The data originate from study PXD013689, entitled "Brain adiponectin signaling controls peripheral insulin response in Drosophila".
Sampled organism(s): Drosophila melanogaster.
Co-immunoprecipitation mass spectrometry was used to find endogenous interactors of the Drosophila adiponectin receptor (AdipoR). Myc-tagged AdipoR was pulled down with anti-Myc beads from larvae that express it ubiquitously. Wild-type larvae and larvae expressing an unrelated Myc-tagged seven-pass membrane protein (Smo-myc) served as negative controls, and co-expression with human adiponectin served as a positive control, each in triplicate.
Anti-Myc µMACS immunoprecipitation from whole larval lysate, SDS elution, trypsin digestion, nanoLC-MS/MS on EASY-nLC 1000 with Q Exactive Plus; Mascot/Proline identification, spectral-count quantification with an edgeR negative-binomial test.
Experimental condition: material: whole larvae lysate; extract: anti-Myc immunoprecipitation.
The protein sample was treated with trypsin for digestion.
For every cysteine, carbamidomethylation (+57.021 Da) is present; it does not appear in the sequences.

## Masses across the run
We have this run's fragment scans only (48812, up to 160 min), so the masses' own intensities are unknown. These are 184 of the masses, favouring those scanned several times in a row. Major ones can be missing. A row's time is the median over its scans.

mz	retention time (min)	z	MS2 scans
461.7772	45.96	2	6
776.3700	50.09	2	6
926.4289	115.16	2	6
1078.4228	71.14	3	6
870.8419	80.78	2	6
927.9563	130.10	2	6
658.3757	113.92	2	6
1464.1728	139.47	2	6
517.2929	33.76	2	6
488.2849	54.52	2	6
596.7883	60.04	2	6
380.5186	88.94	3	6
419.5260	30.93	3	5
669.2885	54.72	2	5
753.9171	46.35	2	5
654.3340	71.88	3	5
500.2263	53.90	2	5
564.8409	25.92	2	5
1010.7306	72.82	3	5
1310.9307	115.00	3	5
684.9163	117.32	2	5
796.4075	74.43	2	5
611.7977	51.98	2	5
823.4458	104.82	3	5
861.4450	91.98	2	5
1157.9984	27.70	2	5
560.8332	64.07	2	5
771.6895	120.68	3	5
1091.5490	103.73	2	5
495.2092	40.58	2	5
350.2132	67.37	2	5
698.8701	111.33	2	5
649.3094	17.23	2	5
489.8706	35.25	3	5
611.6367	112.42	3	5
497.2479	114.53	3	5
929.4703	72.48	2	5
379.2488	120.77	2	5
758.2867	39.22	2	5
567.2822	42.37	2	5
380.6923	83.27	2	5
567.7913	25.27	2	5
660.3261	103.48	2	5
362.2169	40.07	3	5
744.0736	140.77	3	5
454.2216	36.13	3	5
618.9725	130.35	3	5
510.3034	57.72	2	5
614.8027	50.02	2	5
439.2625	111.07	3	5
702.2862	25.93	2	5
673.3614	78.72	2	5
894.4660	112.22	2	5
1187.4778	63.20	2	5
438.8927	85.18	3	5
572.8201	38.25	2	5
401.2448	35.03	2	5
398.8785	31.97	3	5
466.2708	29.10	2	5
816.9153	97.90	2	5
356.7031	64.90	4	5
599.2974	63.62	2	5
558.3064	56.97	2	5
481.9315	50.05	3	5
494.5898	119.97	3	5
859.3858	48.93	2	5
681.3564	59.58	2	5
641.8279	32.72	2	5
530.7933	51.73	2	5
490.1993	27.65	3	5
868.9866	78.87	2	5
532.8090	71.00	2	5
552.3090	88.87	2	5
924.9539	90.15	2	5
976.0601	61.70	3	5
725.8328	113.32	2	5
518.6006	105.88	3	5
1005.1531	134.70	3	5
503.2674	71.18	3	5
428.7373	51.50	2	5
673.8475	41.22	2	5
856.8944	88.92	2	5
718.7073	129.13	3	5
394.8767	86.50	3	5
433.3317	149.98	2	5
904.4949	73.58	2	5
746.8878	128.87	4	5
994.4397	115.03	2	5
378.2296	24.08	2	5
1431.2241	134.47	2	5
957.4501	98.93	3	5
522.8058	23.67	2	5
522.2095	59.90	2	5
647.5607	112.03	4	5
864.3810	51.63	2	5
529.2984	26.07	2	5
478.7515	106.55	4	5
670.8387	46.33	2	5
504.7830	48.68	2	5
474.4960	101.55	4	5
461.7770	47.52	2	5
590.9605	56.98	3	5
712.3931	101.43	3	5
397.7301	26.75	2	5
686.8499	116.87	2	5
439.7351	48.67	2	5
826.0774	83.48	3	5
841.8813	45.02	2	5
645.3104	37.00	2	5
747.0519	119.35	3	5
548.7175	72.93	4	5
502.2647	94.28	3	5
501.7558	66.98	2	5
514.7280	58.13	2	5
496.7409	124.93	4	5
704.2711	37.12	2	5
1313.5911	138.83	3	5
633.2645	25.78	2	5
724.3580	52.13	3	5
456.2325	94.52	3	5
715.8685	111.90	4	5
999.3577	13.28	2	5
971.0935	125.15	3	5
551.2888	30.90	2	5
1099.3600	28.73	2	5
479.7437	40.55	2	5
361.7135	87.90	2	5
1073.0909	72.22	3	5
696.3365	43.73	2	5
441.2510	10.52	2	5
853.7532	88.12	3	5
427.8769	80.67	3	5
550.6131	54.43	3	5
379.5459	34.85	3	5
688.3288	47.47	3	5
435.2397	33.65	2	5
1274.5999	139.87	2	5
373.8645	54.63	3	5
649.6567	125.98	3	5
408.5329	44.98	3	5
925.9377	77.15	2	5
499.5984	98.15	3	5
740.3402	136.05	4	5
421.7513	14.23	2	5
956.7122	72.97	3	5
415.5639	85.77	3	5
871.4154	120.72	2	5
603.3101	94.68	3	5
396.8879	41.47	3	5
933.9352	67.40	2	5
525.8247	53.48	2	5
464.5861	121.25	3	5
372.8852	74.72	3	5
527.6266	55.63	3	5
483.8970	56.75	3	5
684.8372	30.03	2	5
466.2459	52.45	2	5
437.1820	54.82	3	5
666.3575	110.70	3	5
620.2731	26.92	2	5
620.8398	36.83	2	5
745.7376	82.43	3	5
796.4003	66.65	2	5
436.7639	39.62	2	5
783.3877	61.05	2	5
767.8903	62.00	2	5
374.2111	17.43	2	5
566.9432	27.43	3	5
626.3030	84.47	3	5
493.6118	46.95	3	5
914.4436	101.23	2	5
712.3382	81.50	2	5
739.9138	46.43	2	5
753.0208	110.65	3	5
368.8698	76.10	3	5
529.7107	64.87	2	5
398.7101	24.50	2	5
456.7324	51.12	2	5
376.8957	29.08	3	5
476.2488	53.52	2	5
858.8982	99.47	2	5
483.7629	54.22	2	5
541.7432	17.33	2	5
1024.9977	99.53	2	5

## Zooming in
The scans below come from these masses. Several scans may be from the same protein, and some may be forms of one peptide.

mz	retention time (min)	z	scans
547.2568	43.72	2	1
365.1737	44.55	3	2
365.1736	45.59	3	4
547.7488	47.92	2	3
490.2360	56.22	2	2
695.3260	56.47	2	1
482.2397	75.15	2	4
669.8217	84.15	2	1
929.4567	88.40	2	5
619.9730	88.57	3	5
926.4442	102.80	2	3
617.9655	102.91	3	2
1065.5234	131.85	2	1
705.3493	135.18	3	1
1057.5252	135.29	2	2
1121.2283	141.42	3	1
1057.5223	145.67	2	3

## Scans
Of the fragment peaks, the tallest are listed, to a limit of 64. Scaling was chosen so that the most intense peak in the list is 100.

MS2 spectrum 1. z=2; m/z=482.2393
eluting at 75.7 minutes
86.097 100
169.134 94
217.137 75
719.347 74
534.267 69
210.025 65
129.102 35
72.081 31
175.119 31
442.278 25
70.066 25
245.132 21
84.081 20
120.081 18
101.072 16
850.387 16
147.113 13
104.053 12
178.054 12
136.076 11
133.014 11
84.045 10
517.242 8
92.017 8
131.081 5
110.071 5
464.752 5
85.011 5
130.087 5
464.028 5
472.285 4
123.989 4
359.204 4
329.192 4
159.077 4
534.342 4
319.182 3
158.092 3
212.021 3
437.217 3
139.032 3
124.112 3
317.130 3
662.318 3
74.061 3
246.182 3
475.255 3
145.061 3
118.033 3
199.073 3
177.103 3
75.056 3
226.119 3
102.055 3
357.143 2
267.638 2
Candidate: LMGQPFDR
Match probability: 0.99
Not ruled out: -
Fragment assignments: 70.066 is immonium P, 84.045 is immonium Q-NH3, 86.097 is immonium L/I, 101.072 is immonium Q, 104.053 is immonium M, 120.081 is immonium F, 158.092 is y1-NH3, 175.119 is y1, 217.137 is a2, 226.119 is QP internal, 245.132 is b2, 267.638 is y4 2+, 317.130 is MGQ internal, 437.217 is y3, 517.242 is y4-NH3, 534.267 is y4, 719.347 is y6, 850.387 is y7

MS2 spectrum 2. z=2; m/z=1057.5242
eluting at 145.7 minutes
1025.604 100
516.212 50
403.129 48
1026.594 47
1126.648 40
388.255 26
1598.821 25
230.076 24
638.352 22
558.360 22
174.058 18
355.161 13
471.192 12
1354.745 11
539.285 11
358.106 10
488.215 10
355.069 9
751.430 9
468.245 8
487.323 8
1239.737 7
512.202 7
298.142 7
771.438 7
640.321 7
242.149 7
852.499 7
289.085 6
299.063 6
Candidate: [Acetyl]-MDNIDEDLTPEQIAVLQK
Match probability: 0.99
Not ruled out: -
Fragment assignments: 174.058 is b1, 230.076 is DN internal, 242.149 is QI internal, 289.085 is b2, 355.161 is PEQ internal, 388.255 is y3, 403.129 is b3, 468.245 is PEQI internal, 487.323 is y4, 488.215 is a4, 516.212 is b4, 539.285 is PEQIA internal, 558.360 is y5, 638.352 is PEQIAV internal, 1025.604 is y9, 1126.648 is y10, 1239.737 is y11, 1354.745 is y12, 1598.821 is y14

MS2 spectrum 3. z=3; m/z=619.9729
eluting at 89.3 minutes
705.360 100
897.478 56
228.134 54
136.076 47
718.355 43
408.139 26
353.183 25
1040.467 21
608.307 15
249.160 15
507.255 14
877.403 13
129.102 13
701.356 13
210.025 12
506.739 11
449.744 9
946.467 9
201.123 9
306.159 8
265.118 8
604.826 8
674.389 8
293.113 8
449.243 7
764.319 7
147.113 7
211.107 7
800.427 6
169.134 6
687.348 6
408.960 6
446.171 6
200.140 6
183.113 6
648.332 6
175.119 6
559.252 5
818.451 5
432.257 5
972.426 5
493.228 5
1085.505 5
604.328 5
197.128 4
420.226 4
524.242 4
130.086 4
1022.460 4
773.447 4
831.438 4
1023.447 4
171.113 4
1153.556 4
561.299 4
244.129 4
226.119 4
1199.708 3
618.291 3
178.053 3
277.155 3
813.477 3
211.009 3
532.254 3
Candidate: LYDKQGN[Deamidated]GYIPTSCLK
Match probability: 0.95
Not ruled out: -
Fragment assignments: 129.102 is y1-H2O, 130.086 is y1-NH3, 136.076 is immonium Y, 147.113 is y1, 244.129 is DK internal, 249.160 is a2, 277.155 is b2, 353.183 is b6 2+, 420.226 is y3, 446.171 is PTSC internal, 507.255 is y4, 559.252 is PTSCL internal, 608.307 is y5, 648.332 is b5, 687.348 is b6-H2O, 705.360 is b6, 800.427 is y7-H2O, 818.451 is y7, 877.403 is b8, 1022.460 is b9-H2O, 1023.447 is b9-NH3, 1040.467 is b9, 1153.556 is b10

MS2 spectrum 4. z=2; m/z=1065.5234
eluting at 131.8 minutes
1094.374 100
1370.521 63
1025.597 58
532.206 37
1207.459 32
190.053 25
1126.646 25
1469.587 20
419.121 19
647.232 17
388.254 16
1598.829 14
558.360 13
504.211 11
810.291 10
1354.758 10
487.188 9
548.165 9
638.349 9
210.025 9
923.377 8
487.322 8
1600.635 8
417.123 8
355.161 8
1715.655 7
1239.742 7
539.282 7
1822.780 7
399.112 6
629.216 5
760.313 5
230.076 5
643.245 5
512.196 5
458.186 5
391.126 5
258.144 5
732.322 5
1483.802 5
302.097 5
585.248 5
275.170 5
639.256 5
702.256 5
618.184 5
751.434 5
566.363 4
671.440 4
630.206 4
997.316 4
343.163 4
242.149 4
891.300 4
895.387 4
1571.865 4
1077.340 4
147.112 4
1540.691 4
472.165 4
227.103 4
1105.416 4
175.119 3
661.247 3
Against scan 2, the neutral mass is about 16.00 Da heavier. Shared peaks include scan 2's y3, y4, y5, y9, y10, y12 and y14. Moved by the same mass: that scan's b1 to 190.053, b3 to 419.121, b4 to 532.206.
Candidate: [Acetyl]-M[Oxidation]DNIDEDLTPEQIAVLQK
Match probability: 0.90
Not ruled out: -
Fragment assignments: 147.112 is y1, 190.053 is b1, 227.103 is PE internal, 230.076 is DN internal, 242.149 is QI internal, 258.144 is y2-NH3, 275.170 is y2, 343.163 is DNI internal, 355.161 is PEQ internal, 388.254 is y3, 391.126 is a3, 419.121 is b3, 458.186 is DNID internal, 487.322 is y4, 504.211 is a4, 532.206 is b4, 539.282 is PEQIA internal, 558.360 is y5, 629.216 is b5-H2O, 630.206 is b5-NH3, 638.349 is PEQIAV internal, 647.232 is b5, 671.440 is y6, 891.300 is b7, 1025.597 is y9, 1126.646 is y10, 1354.758 is y12, 1483.802 is y13, 1598.829 is y14

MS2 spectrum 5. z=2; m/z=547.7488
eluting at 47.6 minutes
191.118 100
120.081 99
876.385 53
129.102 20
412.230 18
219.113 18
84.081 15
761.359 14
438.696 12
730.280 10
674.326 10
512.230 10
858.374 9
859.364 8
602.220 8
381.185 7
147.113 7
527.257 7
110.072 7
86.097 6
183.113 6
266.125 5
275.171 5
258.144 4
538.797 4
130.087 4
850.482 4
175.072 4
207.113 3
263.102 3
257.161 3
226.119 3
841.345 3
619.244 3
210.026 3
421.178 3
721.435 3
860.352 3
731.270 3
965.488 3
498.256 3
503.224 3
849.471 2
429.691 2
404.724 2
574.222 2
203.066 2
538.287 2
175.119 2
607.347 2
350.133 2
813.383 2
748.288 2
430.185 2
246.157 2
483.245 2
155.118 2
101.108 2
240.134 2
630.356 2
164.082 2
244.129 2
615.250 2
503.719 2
Candidate: AFN[Deamidated]SFDHQK
Match probability: 0.99
Not ruled out: -
Fragment assignments: 84.081 is immonium K-NH3, 101.108 is immonium K, 110.072 is immonium H, 120.081 is immonium F, 129.102 is y1-H2O, 130.087 is y1-NH3, 147.113 is y1, 175.072 is N[Deamidated]S-CO internal, 191.118 is a2, 203.066 is N[Deamidated]S internal, 219.113 is b2, 257.161 is y2-H2O, 258.144 is y2-NH3, 263.102 is FN[Deamidated] internal, 266.125 is HQ internal, 275.171 is y2, 350.133 is FN[Deamidated]S internal, 381.185 is y6 2+, 412.230 is y3, 429.691 is y7-H2O 2+, 430.185 is y7-NH3 2+, 438.696 is y7 2+, 503.224 is y8-H2O 2+, 503.719 is y8-NH3 2+, 512.230 is y8 2+, 527.257 is y4, 674.326 is y5, 761.359 is y6, 858.374 is y7-H2O, 859.364 is y7-NH3, 876.385 is y7

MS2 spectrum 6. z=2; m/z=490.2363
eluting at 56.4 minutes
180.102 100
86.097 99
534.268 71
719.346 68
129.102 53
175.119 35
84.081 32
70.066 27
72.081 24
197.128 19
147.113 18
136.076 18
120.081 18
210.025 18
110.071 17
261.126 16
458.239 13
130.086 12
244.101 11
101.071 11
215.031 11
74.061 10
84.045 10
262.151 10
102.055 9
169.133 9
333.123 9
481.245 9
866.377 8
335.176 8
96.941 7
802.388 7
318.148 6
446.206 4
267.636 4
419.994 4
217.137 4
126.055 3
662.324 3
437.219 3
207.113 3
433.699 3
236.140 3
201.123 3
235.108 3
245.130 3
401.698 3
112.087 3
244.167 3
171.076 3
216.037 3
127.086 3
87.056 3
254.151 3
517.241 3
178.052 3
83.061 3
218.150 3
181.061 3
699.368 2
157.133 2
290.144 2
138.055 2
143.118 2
Relative to scan 1, the neutral mass is about 15.99 Da heavier. Shared peaks include that scan's y1, y4, y4 2+ and y6. Shifted by that mass: that scan's b2 to 261.126, y7 to 866.377.
Candidate: LM[Oxidation]GQPFDR
Match probability: 0.99
Not ruled out: -
Fragment assignments: 70.066 is immonium P, 84.045 is immonium Q-NH3, 86.097 is immonium L/I, 101.071 is immonium Q, 112.087 is immonium R-NH3, 120.081 is immonium F, 175.119 is y1, 197.128 is b2-CH4SO, 245.130 is PF internal, 254.151 is b3-CH4SO, 261.126 is b2, 267.636 is y4 2+, 290.144 is y2, 318.148 is b3, 333.123 is M[Oxidation]GQ internal, 401.698 is y7-CH4SO 2+, 433.699 is y7 2+, 446.206 is b4, 458.239 is prec-CH4SO 2+, 517.241 is y4-NH3, 534.268 is y4, 662.324 is y5, 719.346 is y6, 802.388 is y7-CH4SO, 866.377 is y7

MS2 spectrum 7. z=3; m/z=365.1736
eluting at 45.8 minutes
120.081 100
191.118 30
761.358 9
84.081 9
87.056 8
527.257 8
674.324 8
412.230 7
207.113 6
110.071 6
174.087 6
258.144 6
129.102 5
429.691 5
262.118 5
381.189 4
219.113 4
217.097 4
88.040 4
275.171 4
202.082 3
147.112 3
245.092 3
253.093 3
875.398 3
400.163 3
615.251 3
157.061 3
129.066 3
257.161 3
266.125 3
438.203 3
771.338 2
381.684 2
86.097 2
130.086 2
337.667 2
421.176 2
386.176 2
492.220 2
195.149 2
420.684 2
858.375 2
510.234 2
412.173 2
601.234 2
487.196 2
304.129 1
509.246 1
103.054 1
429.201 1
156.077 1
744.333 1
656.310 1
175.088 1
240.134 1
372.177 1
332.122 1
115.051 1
Against scan 5, the neutral mass is about 0.98 Da lighter. Shared peaks include scan 5's b2, y1, y2, y3, y4, y5 and y6. Moved by the same mass, divided by the ion's charge: scan 5's y7 to 875.398, y7 2+ to 438.203.
Candidate: AFNSFDHQK
Match probability: 0.99
Not ruled out: -
Fragment assignments: 84.081 is immonium K-NH3, 87.056 is immonium N, 88.040 is immonium D, 110.071 is immonium H, 120.081 is immonium F, 129.102 is y1-H2O, 130.086 is y1-NH3, 147.112 is y1, 174.087 is NS-CO internal, 191.118 is a2, 202.082 is NS internal, 219.113 is b2, 253.093 is DH internal, 257.161 is y2-H2O, 258.144 is y2-NH3, 262.118 is FN internal, 266.125 is HQ internal, 275.171 is y2, 337.667 is y5 2+, 372.177 is y6-H2O 2+, 400.163 is FDH internal, 412.230 is y3, 429.201 is y7-H2O 2+, 429.691 is y7-NH3 2+, 438.203 is y7 2+, 487.196 is SFDH internal, 509.246 is y4-H2O, 510.234 is y4-NH3, 527.257 is y4, 656.310 is y5-H2O, 674.324 is y5, 744.333 is y6-NH3, 761.358 is y6, 858.375 is y7-NH3, 875.398 is y7

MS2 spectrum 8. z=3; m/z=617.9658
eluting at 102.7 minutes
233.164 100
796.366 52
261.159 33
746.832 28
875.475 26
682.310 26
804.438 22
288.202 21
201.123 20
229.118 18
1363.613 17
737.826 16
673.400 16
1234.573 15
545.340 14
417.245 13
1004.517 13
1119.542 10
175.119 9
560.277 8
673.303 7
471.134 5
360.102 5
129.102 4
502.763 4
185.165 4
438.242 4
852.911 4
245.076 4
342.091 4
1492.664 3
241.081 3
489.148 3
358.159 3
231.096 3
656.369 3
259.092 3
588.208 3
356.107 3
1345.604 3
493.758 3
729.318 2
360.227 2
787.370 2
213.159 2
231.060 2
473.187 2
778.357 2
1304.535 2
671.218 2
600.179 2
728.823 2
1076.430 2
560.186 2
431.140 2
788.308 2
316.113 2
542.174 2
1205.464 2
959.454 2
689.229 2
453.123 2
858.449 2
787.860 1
Candidate: FIVEEDDEAMQKELR
Match probability: 0.99
Not ruled out: -
Fragment assignments: 175.119 is y1, 185.165 is IV-CO internal, 201.123 is VE-CO internal, 213.159 is IV internal, 229.118 is VE internal, 231.060 is DD internal, 231.096 is EE-CO internal, 233.164 is a2, 241.081 is EE-H2O internal, 245.076 is ED internal, 259.092 is EE internal, 261.159 is b2, 288.202 is y2, 316.113 is DEA internal, 342.091 is EDD-H2O internal, 358.159 is VEE internal, 360.102 is EDD internal, 360.227 is b3, 417.245 is y3, 431.140 is DDEA internal, 438.242 is y7 2+, 473.187 is VEED internal, 489.148 is EEDD internal, 493.758 is y8-H2O 2+, 502.763 is y8 2+, 545.340 is y4, 560.277 is y9 2+, 656.369 is y5-NH3, 673.303 is y11-H2O 2+, 673.400 is y5, 682.310 is y11 2+, 737.826 is y12-H2O 2+, 746.832 is y12 2+, 796.366 is y13 2+, 804.438 is y6, 852.911 is y14 2+, 858.449 is y7-NH3, 875.475 is y7, 1004.517 is y8, 1119.542 is y9, 1234.573 is y10, 1345.604 is y11-H2O, 1363.613 is y11, 1492.664 is y12

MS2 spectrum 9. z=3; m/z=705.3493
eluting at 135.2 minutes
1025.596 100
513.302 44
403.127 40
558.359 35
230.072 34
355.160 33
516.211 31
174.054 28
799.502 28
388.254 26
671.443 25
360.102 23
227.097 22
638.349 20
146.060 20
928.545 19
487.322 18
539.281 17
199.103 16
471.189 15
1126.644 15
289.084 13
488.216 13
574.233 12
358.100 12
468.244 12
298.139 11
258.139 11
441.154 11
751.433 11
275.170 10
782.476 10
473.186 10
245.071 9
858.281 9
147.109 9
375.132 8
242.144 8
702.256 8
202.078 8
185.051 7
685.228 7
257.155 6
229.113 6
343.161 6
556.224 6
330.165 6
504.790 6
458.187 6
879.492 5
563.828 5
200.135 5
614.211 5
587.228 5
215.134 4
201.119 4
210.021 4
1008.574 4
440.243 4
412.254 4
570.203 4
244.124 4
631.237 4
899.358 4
Same neutral mass as scan 2, in a different charge state, but 10 min earlier. Recurring here: that scan's b2, b3, b4, y3, y4, y5, y9 and y10.
Candidate: [Acetyl]-MDNIDEDLTPEQIAVLQK
Match probability: 0.99
Not ruled out: -
Fragment assignments: 275.170 is y2, 289.084 is b2, 330.165 is DLT internal, 343.161 is DNI internal, 355.160 is PEQ internal, 360.102 is DED internal, 375.132 is a3, 388.254 is y3, 403.127 is b3, 412.254 is QIAV internal, 458.187 is DNID internal, 468.244 is PEQI internal, 473.186 is IDED internal, 487.322 is y4, 488.216 is a4, 504.790 is y9-NH3 2+, 513.302 is y9 2+, 516.211 is b4, 539.281 is PEQIA internal, 558.359 is y5, 563.828 is y10 2+, 614.211 is b5-NH3, 631.237 is b5, 638.349 is PEQIAV internal, 671.443 is y6, 782.476 is y7-NH3, 799.502 is y7, 858.281 is b7-NH3, 928.545 is y8, 1008.574 is y9-NH3, 1025.596 is y9, 1126.644 is y10

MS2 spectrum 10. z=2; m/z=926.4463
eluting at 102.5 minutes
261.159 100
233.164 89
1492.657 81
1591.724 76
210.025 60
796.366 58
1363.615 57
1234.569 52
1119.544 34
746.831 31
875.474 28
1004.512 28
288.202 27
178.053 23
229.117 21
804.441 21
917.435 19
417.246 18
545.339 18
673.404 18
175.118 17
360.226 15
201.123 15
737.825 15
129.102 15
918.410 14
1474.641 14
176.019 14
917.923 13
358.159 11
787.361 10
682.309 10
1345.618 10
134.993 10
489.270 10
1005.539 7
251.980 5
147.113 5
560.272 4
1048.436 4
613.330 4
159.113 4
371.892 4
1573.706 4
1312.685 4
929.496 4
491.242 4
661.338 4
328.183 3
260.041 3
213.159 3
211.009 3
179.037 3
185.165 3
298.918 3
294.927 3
The same neutral mass as scan 8, in a different charge state and at about the same time. Recurring here: scan 8's y9, y9 2+, y10, y11, y11 2+, y12, y12 2+ and y13 2+.
Candidate: FIVEEDDEAMQKELR
Match probability: 0.99
Not ruled out: -
Fragment assignments: 175.118 is y1, 185.165 is IV-CO internal, 201.123 is VE-CO internal, 213.159 is IV internal, 229.117 is VE internal, 233.164 is a2, 261.159 is b2, 288.202 is y2, 358.159 is VEE internal, 360.226 is b3, 417.246 is y3, 489.270 is b4, 545.339 is y4, 560.272 is y9 2+, 673.404 is y5, 682.309 is y11 2+, 737.825 is y12-H2O 2+, 746.831 is y12 2+, 787.361 is y13-H2O 2+, 796.366 is y13 2+, 804.441 is y6, 875.474 is y7, 917.435 is prec-H2O 2+, 917.923 is prec-NH3 2+, 1004.512 is y8, 1048.436 is b9, 1119.544 is y9, 1234.569 is y10, 1363.615 is y11, 1474.641 is y12-H2O, 1492.657 is y12, 1573.706 is y13-H2O, 1591.724 is y13

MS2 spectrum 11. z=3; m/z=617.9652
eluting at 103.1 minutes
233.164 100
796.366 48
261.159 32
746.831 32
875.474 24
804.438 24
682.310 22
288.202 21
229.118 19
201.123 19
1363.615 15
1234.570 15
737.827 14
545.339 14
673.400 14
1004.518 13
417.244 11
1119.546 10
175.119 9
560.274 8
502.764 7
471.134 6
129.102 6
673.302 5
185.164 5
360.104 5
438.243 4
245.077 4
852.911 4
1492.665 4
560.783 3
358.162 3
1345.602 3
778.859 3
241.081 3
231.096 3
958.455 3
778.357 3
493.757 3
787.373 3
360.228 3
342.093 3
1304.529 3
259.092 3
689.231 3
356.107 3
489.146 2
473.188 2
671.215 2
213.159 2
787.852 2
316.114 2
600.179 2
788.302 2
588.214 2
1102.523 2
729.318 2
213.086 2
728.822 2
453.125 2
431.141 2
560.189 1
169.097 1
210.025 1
The same precursor as scan 8 and at about the same time. The peaks in common include that scan's y9 2+, y10, y11, y11 2+, y12, y12 2+, y13 2+ and y14 2+.
Candidate: FIVEEDDEAMQKELR
Match probability: 0.99
Not ruled out: -
Fragment assignments: 175.119 is y1, 185.164 is IV-CO internal, 201.123 is VE-CO internal, 213.159 is IV internal, 229.118 is VE internal, 231.096 is EE-CO internal, 233.164 is a2, 241.081 is EE-H2O internal, 245.077 is ED internal, 259.092 is EE internal, 261.159 is b2, 288.202 is y2, 316.114 is DEA internal, 342.093 is EDD-H2O internal, 358.162 is VEE internal, 360.104 is EDD internal, 360.228 is b3, 417.244 is y3, 431.141 is DDEA internal, 438.243 is y7 2+, 473.188 is VEED internal, 489.146 is EEDD internal, 493.757 is y8-H2O 2+, 502.764 is y8 2+, 545.339 is y4, 560.274 is y9 2+, 673.302 is y11-H2O 2+, 673.400 is y5, 682.310 is y11 2+, 737.827 is y12-H2O 2+, 746.831 is y12 2+, 787.852 is y13-NH3 2+, 796.366 is y13 2+, 804.438 is y6, 852.911 is y14 2+, 875.474 is y7, 1004.518 is y8, 1102.523 is y9-NH3, 1119.546 is y9, 1234.570 is y10, 1345.602 is y11-H2O, 1363.615 is y11, 1492.665 is y12

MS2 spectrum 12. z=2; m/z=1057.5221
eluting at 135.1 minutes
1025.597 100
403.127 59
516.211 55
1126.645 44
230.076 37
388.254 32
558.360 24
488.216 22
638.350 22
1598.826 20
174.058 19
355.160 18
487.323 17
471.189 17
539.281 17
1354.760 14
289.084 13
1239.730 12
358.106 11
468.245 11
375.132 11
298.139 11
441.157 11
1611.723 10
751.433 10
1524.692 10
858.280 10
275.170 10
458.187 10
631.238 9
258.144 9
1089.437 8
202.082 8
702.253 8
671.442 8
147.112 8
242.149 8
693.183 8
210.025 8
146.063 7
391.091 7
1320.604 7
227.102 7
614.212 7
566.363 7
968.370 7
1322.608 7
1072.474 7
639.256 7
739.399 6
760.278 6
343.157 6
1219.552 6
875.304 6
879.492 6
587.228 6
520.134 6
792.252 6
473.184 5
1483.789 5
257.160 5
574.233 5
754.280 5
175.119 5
Same neutral mass as scan 9, at another charge and at about the same time. The peaks in common include scan 9's b5, y2, y3, y4, y5, y6, y9 and y10.
Candidate: [Acetyl]-MDNIDEDLTPEQIAVLQK
Match probability: 0.99
Not ruled out: -
Fragment assignments: 146.063 is a1, 147.112 is y1, 174.058 is b1, 202.082 is DN-CO internal, 227.102 is PE internal, 230.076 is DN internal, 242.149 is QI internal, 257.160 is y2-H2O, 258.144 is y2-NH3, 275.170 is y2, 289.084 is b2, 343.157 is DNI internal, 355.160 is PEQ internal, 375.132 is a3, 388.254 is y3, 403.127 is b3, 458.187 is DNID internal, 468.245 is PEQI internal, 473.184 is IDED internal, 487.323 is y4, 488.216 is a4, 516.211 is b4, 539.281 is PEQIA internal, 558.360 is y5, 614.212 is b5-NH3, 631.238 is b5, 638.350 is PEQIAV internal, 671.442 is y6, 760.278 is b6, 858.280 is b7-NH3, 875.304 is b7, 1025.597 is y9, 1089.437 is b9, 1126.645 is y10, 1239.730 is y11, 1354.760 is y12, 1483.789 is y13, 1598.826 is y14

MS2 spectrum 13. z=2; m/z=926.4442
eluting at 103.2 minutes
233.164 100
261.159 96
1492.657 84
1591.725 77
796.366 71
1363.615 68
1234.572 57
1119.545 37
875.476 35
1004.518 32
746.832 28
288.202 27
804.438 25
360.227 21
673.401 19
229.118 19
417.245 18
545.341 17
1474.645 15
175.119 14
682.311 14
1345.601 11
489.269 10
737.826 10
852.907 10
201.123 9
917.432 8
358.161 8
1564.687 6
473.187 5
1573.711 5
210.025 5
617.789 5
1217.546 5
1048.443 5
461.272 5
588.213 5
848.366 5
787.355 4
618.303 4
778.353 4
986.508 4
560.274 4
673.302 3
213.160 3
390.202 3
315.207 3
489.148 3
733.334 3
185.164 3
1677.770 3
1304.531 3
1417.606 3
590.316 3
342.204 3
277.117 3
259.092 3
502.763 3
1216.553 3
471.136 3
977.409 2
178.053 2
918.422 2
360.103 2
The same neutral mass as scan 11, in a different charge state and at about the same time. The peaks in common include that scan's y9 2+, y10, y11, y11 2+, y12, y12 2+, y13 2+ and y14 2+.
Candidate: FIVEEDDEAMQKELR
Match probability: 0.99
Not ruled out: -
Fragment assignments: 175.119 is y1, 185.164 is IV-CO internal, 201.123 is VE-CO internal, 213.160 is IV internal, 229.118 is VE internal, 233.164 is a2, 259.092 is EE internal, 261.159 is b2, 288.202 is y2, 342.204 is IVE internal, 358.161 is VEE internal, 360.103 is EDD internal, 360.227 is b3, 417.245 is y3, 461.272 is a4, 473.187 is VEED internal, 489.148 is EEDD internal, 489.269 is b4, 502.763 is y8 2+, 545.341 is y4, 560.274 is y9 2+, 617.789 is y10 2+, 673.302 is y11-H2O 2+, 673.401 is y5, 682.311 is y11 2+, 733.334 is b6, 737.826 is y12-H2O 2+, 746.832 is y12 2+, 787.355 is y13-H2O 2+, 796.366 is y13 2+, 804.438 is y6, 848.366 is b7, 852.907 is y14 2+, 875.476 is y7, 917.432 is prec-H2O 2+, 977.409 is b8, 986.508 is y8-H2O, 1004.518 is y8, 1048.443 is b9, 1119.545 is y9, 1216.553 is y10-H2O, 1217.546 is y10-NH3, 1234.572 is y10, 1345.601 is y11-H2O, 1363.615 is y11, 1474.645 is y12-H2O, 1492.657 is y12, 1564.687 is b13, 1573.711 is y13-H2O, 1591.725 is y13, 1677.770 is b14

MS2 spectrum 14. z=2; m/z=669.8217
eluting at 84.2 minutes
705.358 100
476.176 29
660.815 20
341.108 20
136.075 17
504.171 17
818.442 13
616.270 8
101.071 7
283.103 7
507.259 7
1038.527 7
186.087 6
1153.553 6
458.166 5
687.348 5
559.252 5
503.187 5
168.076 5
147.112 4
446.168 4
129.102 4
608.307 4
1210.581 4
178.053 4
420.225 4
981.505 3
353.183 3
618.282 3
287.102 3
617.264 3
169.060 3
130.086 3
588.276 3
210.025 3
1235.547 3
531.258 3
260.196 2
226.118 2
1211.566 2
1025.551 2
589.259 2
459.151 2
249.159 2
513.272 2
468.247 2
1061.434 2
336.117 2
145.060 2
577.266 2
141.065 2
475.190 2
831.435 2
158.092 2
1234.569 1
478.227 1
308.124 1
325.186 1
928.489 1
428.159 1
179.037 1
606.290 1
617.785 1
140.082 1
Compared with scan 3, the neutral mass is about 519.27 Da lighter. Recurring here: scan 3's y1, y3, y4, y5 and y7. Shifted by that mass: that scan's b6 to 186.087 (b2 here).
Candidate: QGN[Deamidated]GYIPTSCLK
Match probability: 0.99
Not ruled out: -
Fragment assignments: 101.071 is a1, 129.102 is y1-H2O, 130.086 is y1-NH3, 136.075 is immonium Y, 147.112 is y1, 158.092 is a2, 168.076 is b2-H2O, 169.060 is b2-NH3, 186.087 is b2, 260.196 is y2, 283.103 is b3-H2O, 336.117 is N[Deamidated]GY internal, 341.108 is b4-NH3, 353.183 is y6 2+, 420.225 is y3, 446.168 is PTSC internal, 503.187 is b5-H2O, 504.171 is b5-NH3, 507.259 is y4, 559.252 is PTSCL internal, 608.307 is y5, 616.270 is b6-H2O, 660.815 is prec-H2O 2+, 687.348 is y6-H2O, 705.358 is y6, 818.442 is y7, 981.505 is y8, 1038.527 is y9, 1061.434 is b10-H2O, 1153.553 is y10, 1210.581 is y11

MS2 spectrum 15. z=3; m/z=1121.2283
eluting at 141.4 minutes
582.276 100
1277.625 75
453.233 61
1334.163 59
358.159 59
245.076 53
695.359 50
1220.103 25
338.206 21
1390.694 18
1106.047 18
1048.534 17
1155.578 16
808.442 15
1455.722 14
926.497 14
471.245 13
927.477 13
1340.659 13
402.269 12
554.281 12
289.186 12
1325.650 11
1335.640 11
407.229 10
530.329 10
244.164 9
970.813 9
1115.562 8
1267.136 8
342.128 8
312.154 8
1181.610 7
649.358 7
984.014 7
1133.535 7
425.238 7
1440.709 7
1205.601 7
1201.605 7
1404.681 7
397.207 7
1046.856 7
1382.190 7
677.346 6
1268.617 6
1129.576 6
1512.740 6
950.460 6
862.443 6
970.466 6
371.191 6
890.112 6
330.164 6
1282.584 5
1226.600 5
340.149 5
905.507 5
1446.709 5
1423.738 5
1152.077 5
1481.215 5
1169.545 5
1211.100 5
Candidate: [Gln->pyro-Glu]-QILDELIDEVDEDKSGRLEFEEFVQLAAK
Match probability: 0.99
Not ruled out: -
Fragment assignments: 245.076 is DE internal, 289.186 is y3, 338.206 is b3, 340.149 is LDE-H2O internal, 358.159 is LDE internal, 402.269 is y4, 425.238 is a4, 453.233 is b4, 471.245 is ILDE internal, 530.329 is y5, 554.281 is a5, 582.276 is b5, 677.346 is b6-H2O, 695.359 is b6, 808.442 is b7, 862.443 is y15 2+, 905.507 is y8, 926.497 is y16 2+, 984.014 is y17 2+, 1048.534 is y18 2+, 1106.047 is y19 2+, 1155.578 is y20 2+, 1181.610 is y10, 1211.100 is y21-H2O 2+, 1220.103 is y21 2+, 1268.617 is y22-H2O 2+, 1277.625 is y22 2+, 1325.650 is y23-NH3 2+, 1334.163 is y23 2+, 1382.190 is y24-NH3 2+, 1390.694 is y24 2+, 1423.738 is y12, 1446.709 is y25-NH3 2+, 1512.740 is y26 2+

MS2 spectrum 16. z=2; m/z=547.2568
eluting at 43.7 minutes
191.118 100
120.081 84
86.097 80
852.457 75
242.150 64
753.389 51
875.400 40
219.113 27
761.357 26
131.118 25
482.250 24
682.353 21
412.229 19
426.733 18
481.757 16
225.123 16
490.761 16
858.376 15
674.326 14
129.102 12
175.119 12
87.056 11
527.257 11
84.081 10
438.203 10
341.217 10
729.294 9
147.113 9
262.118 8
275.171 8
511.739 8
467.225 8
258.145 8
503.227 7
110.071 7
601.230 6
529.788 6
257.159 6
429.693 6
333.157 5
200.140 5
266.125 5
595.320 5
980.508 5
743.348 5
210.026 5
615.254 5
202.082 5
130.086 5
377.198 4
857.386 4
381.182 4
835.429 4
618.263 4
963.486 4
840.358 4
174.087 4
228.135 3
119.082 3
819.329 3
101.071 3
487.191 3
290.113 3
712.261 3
The same neutral mass as scan 7, at another charge, but 2 min earlier. The peaks in common include scan 7's y1, y2, y3, y4, y5, y6, y7 and y7 2+.
Candidate: AFNSFDHQK
Match probability: 0.99
Not ruled out: -
Fragment assignments: 84.081 is immonium K-NH3, 87.056 is immonium N, 101.071 is immonium Q, 110.071 is immonium H, 120.081 is immonium F, 129.102 is y1-H2O, 130.086 is y1-NH3, 147.113 is y1, 174.087 is NS-CO internal, 191.118 is a2, 202.082 is NS internal, 219.113 is b2, 257.159 is y2-H2O, 258.145 is y2-NH3, 262.118 is FN internal, 266.125 is HQ internal, 275.171 is y2, 333.157 is b3, 381.182 is y6 2+, 412.229 is y3, 429.693 is y7-NH3 2+, 438.203 is y7 2+, 487.191 is SFDH internal, 503.227 is y8-NH3 2+, 511.739 is y8 2+, 527.257 is y4, 674.326 is y5, 743.348 is y6-H2O, 761.357 is y6, 857.386 is y7-H2O, 858.376 is y7-NH3, 875.400 is y7
Looks chimeric with: IQVASKYER, charge 2, m/z 547.30; its peaks: 175.119 is y1, 242.150 is b2, 341.217 is b3, 467.225 is y3, 595.320 is y4, 682.353 is y5, 753.389 is y6, 852.457 is y7

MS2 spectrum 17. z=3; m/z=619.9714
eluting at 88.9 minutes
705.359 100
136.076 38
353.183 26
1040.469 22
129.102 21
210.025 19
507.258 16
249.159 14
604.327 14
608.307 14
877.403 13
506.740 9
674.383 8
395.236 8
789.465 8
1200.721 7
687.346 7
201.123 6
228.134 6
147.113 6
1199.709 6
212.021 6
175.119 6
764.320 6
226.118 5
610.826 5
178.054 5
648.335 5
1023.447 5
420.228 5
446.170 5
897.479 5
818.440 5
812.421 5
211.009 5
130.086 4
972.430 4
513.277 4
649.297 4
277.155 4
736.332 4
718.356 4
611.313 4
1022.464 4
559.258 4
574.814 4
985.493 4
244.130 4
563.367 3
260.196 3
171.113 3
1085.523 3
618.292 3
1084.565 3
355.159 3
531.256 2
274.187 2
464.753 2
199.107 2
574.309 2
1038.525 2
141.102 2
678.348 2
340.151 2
The same precursor as scan 3 and at about the same time. Shared peaks include that scan's b6 2+, b8, b9, y1, y3, y4, y5 and y7.
Candidate: LYDKQGN[Deamidated]GYIPTSCLK
Match probability: 0.95
Not ruled out: -
Fragment assignments: 129.102 is y1-H2O, 130.086 is y1-NH3, 136.076 is immonium Y, 147.113 is y1, 171.113 is PT-CO internal, 199.107 is PT internal, 244.130 is DK internal, 249.159 is a2, 260.196 is y2, 277.155 is b2, 353.183 is b6 2+, 420.228 is y3, 446.170 is PTSC internal, 507.258 is y4, 559.258 is PTSCL internal, 608.307 is y5, 648.335 is b5, 687.346 is b6-H2O, 705.359 is b6, 818.440 is y7, 877.403 is b8, 1022.464 is b9-H2O, 1023.447 is b9-NH3, 1038.525 is y9, 1040.469 is b9

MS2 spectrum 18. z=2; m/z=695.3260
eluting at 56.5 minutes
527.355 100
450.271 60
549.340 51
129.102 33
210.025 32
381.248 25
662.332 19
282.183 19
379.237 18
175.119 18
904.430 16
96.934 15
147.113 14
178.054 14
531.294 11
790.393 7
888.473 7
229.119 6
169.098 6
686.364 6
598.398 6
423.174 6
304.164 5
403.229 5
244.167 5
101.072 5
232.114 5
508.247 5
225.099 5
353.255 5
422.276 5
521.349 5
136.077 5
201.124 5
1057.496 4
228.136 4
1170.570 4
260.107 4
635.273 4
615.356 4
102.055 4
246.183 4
Candidate: LDEQNQMQVER
Match probability: 0.99
Not ruled out: -
Fragment assignments: 101.072 is immonium Q, 102.055 is immonium E, 175.119 is y1, 201.124 is a2, 229.119 is b2, 304.164 is y2, 403.229 is y3, 531.294 is y4, 662.332 is y5, 790.393 is y6, 904.430 is y7

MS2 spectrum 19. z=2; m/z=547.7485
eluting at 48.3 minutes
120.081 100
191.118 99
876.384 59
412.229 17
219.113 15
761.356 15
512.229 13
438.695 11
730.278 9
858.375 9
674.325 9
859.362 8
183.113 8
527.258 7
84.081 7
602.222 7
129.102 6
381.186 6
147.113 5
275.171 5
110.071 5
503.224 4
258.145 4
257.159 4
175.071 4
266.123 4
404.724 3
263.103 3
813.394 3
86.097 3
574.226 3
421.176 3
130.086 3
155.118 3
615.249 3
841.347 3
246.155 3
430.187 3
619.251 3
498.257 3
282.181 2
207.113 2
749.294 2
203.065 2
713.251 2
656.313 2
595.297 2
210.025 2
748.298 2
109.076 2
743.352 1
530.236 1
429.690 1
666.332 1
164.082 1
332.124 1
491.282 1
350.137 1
Same precursor as scan 5. Recurring here: scan 5's y3, y4, y5, y6, y6 2+, y7, y7 2+ and y8 2+.
Candidate: AFN[Deamidated]SFDHQK
Match probability: 0.99
Not ruled out: -
Fragment assignments: 84.081 is immonium K-NH3, 110.071 is immonium H, 120.081 is immonium F, 129.102 is y1-H2O, 130.086 is y1-NH3, 147.113 is y1, 175.071 is N[Deamidated]S-CO internal, 191.118 is a2, 203.065 is N[Deamidated]S internal, 219.113 is b2, 257.159 is y2-H2O, 258.145 is y2-NH3, 263.103 is FN[Deamidated] internal, 266.123 is HQ internal, 275.171 is y2, 332.124 is FN[Deamidated]S-H2O internal, 350.137 is FN[Deamidated]S internal, 381.186 is y6 2+, 412.229 is y3, 421.176 is b4, 429.690 is y7-H2O 2+, 430.187 is y7-NH3 2+, 438.695 is y7 2+, 503.224 is y8-H2O 2+, 512.229 is y8 2+, 527.258 is y4, 656.313 is y5-H2O, 674.325 is y5, 743.352 is y6-H2O, 761.356 is y6, 858.375 is y7-H2O, 859.362 is y7-NH3, 876.384 is y7

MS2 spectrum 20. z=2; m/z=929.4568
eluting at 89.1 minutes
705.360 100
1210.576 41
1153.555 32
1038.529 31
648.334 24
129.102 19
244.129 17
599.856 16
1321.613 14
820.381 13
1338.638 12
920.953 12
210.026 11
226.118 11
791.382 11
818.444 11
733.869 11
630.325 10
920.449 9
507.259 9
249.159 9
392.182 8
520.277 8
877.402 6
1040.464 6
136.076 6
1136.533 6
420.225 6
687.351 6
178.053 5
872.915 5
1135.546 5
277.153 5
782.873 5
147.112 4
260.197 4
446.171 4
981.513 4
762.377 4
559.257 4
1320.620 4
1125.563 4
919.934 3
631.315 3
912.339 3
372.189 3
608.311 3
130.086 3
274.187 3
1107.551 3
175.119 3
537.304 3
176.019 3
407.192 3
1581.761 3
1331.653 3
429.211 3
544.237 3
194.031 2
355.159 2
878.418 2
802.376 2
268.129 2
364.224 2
The same neutral mass as scan 3, in a different charge state and at about the same time. The peaks in common include that scan's b8, b9, b10, y1, y3, y4, y5 and y7.
Candidate: LYDKQGN[Deamidated]GYIPTSCLK
Match probability: 0.75
Not ruled out: another sequence or form, 0.25
Fragment assignments: 129.102 is y1-H2O, 130.086 is y1-NH3, 136.076 is immonium Y, 147.112 is y1, 244.129 is DK internal, 249.159 is a2, 260.197 is y2, 277.153 is b2, 372.189 is DKQ internal, 392.182 is b3, 407.192 is YDK internal, 420.225 is y3, 429.211 is DKQG internal, 446.171 is PTSC internal, 507.259 is y4, 520.277 is b4, 559.257 is PTSCL internal, 608.311 is y5, 630.325 is b5-H2O, 631.315 is b5-NH3, 648.334 is b5, 687.351 is b6-H2O, 705.360 is b6, 733.869 is y13 2+, 782.873 is y14-NH3 2+, 791.382 is y14 2+, 802.376 is b7-H2O, 818.444 is y7, 820.381 is b7, 872.915 is y15 2+, 877.402 is b8, 920.449 is prec-H2O 2+, 920.953 is prec-NH3 2+, 981.513 is y8, 1038.529 is y9, 1040.464 is b9, 1125.563 is a10, 1135.546 is b10-H2O, 1136.533 is b10-NH3, 1153.555 is b10, 1210.576 is y11, 1320.620 is y12-H2O, 1321.613 is y12-NH3, 1338.638 is y12, 1581.761 is y14

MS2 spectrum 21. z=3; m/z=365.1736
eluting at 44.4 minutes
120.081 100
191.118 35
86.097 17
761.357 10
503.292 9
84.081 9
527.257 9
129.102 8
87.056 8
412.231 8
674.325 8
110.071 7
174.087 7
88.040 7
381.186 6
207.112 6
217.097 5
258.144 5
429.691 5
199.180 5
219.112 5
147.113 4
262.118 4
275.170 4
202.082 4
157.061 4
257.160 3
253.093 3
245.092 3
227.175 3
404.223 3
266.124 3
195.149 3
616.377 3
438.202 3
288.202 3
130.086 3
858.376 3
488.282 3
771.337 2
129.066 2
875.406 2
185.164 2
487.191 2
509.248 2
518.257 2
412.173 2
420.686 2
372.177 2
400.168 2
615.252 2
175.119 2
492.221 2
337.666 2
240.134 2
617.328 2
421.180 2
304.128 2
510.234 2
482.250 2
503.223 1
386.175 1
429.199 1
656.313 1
The same precursor as scan 7. Recurring here: that scan's y2, y3, y4, y5, y5 2+, y6, y7 and y7 2+.
Candidate: AFNSFDHQK
Match probability: 0.99
Not ruled out: -
Fragment assignments: 84.081 is immonium K-NH3, 87.056 is immonium N, 88.040 is immonium D, 110.071 is immonium H, 120.081 is immonium F, 129.102 is y1-H2O, 130.086 is y1-NH3, 147.113 is y1, 174.087 is NS-CO internal, 191.118 is a2, 202.082 is NS internal, 219.112 is b2, 253.093 is DH internal, 257.160 is y2-H2O, 258.144 is y2-NH3, 262.118 is FN internal, 266.124 is HQ internal, 275.170 is y2, 337.666 is y5 2+, 372.177 is y6-H2O 2+, 381.186 is y6 2+, 412.231 is y3, 429.199 is y7-H2O 2+, 429.691 is y7-NH3 2+, 438.202 is y7 2+, 487.191 is SFDH internal, 503.223 is y8-NH3 2+, 509.248 is y4-H2O, 510.234 is y4-NH3, 527.257 is y4, 656.313 is y5-H2O, 674.325 is y5, 761.357 is y6, 858.376 is y7-NH3, 875.406 is y7

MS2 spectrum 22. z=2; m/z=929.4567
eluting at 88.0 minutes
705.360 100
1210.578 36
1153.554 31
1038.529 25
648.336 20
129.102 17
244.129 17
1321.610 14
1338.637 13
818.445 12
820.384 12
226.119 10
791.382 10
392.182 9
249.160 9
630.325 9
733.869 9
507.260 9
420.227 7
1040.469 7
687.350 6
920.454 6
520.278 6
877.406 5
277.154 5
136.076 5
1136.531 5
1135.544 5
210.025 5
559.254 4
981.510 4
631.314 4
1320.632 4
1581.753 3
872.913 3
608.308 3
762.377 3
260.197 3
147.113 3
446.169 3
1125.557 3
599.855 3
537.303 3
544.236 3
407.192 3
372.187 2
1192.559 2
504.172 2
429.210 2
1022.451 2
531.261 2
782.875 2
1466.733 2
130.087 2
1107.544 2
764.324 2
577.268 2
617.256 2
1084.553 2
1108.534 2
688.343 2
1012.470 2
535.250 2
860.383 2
Candidate: LYDKQGN[Deamidated]GYIPTSCLK
Match probability: 0.30
Not ruled out: another sequence or form, 0.70
Fragment assignments: 129.102 is y1-H2O, 130.087 is y1-NH3, 136.076 is immonium Y, 147.113 is y1, 244.129 is DK internal, 249.160 is a2, 260.197 is y2, 277.154 is b2, 372.187 is DKQ internal, 392.182 is b3, 407.192 is YDK internal, 420.227 is y3, 429.210 is DKQG internal, 446.169 is PTSC internal, 507.260 is y4, 520.278 is b4, 535.250 is YDKQ internal, 559.254 is PTSCL internal, 608.308 is y5, 630.325 is b5-H2O, 631.314 is b5-NH3, 648.336 is b5, 687.350 is b6-H2O, 705.360 is b6, 733.869 is y13 2+, 782.875 is y14-NH3 2+, 791.382 is y14 2+, 818.445 is y7, 820.384 is b7, 860.383 is b8-NH3, 872.913 is y15 2+, 877.406 is b8, 920.454 is prec-H2O 2+, 981.510 is y8, 1012.470 is a9, 1022.451 is b9-H2O, 1038.529 is y9, 1040.469 is b9, 1125.557 is a10, 1135.544 is b10-H2O, 1136.531 is b10-NH3, 1153.554 is b10, 1192.559 is y11-H2O, 1210.578 is y11, 1320.632 is y12-H2O, 1321.610 is y12-NH3, 1338.637 is y12, 1466.733 is y13, 1581.753 is y14

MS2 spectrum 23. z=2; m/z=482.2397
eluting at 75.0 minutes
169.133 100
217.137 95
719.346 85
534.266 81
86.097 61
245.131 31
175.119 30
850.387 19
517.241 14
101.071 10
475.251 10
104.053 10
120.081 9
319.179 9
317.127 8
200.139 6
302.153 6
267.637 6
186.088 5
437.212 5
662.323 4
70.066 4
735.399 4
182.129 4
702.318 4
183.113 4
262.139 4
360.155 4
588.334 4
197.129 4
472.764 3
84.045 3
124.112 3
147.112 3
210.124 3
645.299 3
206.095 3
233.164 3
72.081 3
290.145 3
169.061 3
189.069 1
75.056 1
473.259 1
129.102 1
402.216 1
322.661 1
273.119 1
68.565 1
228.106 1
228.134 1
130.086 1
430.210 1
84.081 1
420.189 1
Same precursor as scan 1. Shared peaks include scan 1's b2, y1, y3, y4, y4 2+, y6 and y7.
Candidate: LMGQPFDR
Match probability: 0.99
Not ruled out: -
Fragment assignments: 70.066 is immonium P, 84.045 is immonium Q-NH3, 86.097 is immonium L/I, 101.071 is immonium Q, 104.053 is immonium M, 120.081 is immonium F, 175.119 is y1, 186.088 is GQ internal, 189.069 is MG internal, 217.137 is a2, 245.131 is b2, 267.637 is y4 2+, 273.119 is y2-NH3, 290.145 is y2, 302.153 is b3, 317.127 is MGQ internal, 322.661 is y5-H2O 2+, 360.155 is PFD internal, 402.216 is a4, 420.189 is y3-NH3, 430.210 is b4, 437.212 is y3, 517.241 is y4-NH3, 534.266 is y4, 645.299 is y5-NH3, 662.323 is y5, 702.318 is y6-NH3, 719.346 is y6, 850.387 is y7

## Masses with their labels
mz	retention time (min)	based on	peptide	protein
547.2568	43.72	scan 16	AFNSFDHQK	TpnC47D (or a close relative)
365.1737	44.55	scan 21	AFNSFDHQK	TpnC47D (or a close relative)
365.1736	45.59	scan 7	AFNSFDHQK	TpnC47D (or a close relative)
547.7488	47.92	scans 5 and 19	AFN[Deamidated]SFDHQK	TpnC47D (or a close relative)
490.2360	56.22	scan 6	LM[Oxidation]GQPFDR	TpnC47D
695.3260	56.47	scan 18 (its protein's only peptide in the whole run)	LDEQNQMQVER	Arglu1 (rests on one peptide)
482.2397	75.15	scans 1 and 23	LMGQPFDR	TpnC47D
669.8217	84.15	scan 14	QGN[Deamidated]GYIPTSCLK	TpnC47D
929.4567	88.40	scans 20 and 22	LYDKQGN[Deamidated]GYIPTSCLK (uncertain)	TpnC47D, if the peptide is right
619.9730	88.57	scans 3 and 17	LYDKQGN[Deamidated]GYIPTSCLK	TpnC47D
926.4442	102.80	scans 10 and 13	FIVEEDDEAMQKELR	TpnC47D
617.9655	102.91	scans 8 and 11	FIVEEDDEAMQKELR	TpnC47D
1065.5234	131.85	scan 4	[Acetyl]-M[Oxidation]DNIDEDLTPEQIAVLQK	TpnC47D
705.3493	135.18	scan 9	[Acetyl]-MDNIDEDLTPEQIAVLQK	TpnC47D
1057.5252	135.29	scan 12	[Acetyl]-MDNIDEDLTPEQIAVLQK	TpnC47D
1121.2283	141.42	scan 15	[Gln->pyro-Glu]-QILDELIDEVDEDKSGRLEFEEFVQLAAK	TpnC47D
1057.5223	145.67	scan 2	[Acetyl]-MDNIDEDLTPEQIAVLQK	TpnC47D

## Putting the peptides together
- Scans 1, 2, 3, 4, 5, 6, 7, 8, 9, 10, 11, 12, 13, 14, 15, 16, 17, 19, 21 and 23: 7 peptides of Troponin C, isoform 2 (TpnC47D, P47948). These scans cover residues 1-27, 42-93 and 98-113 of its 155 residues. 1 of the peptides could also come from a close relative. Scans 20 and 22 may belong here too.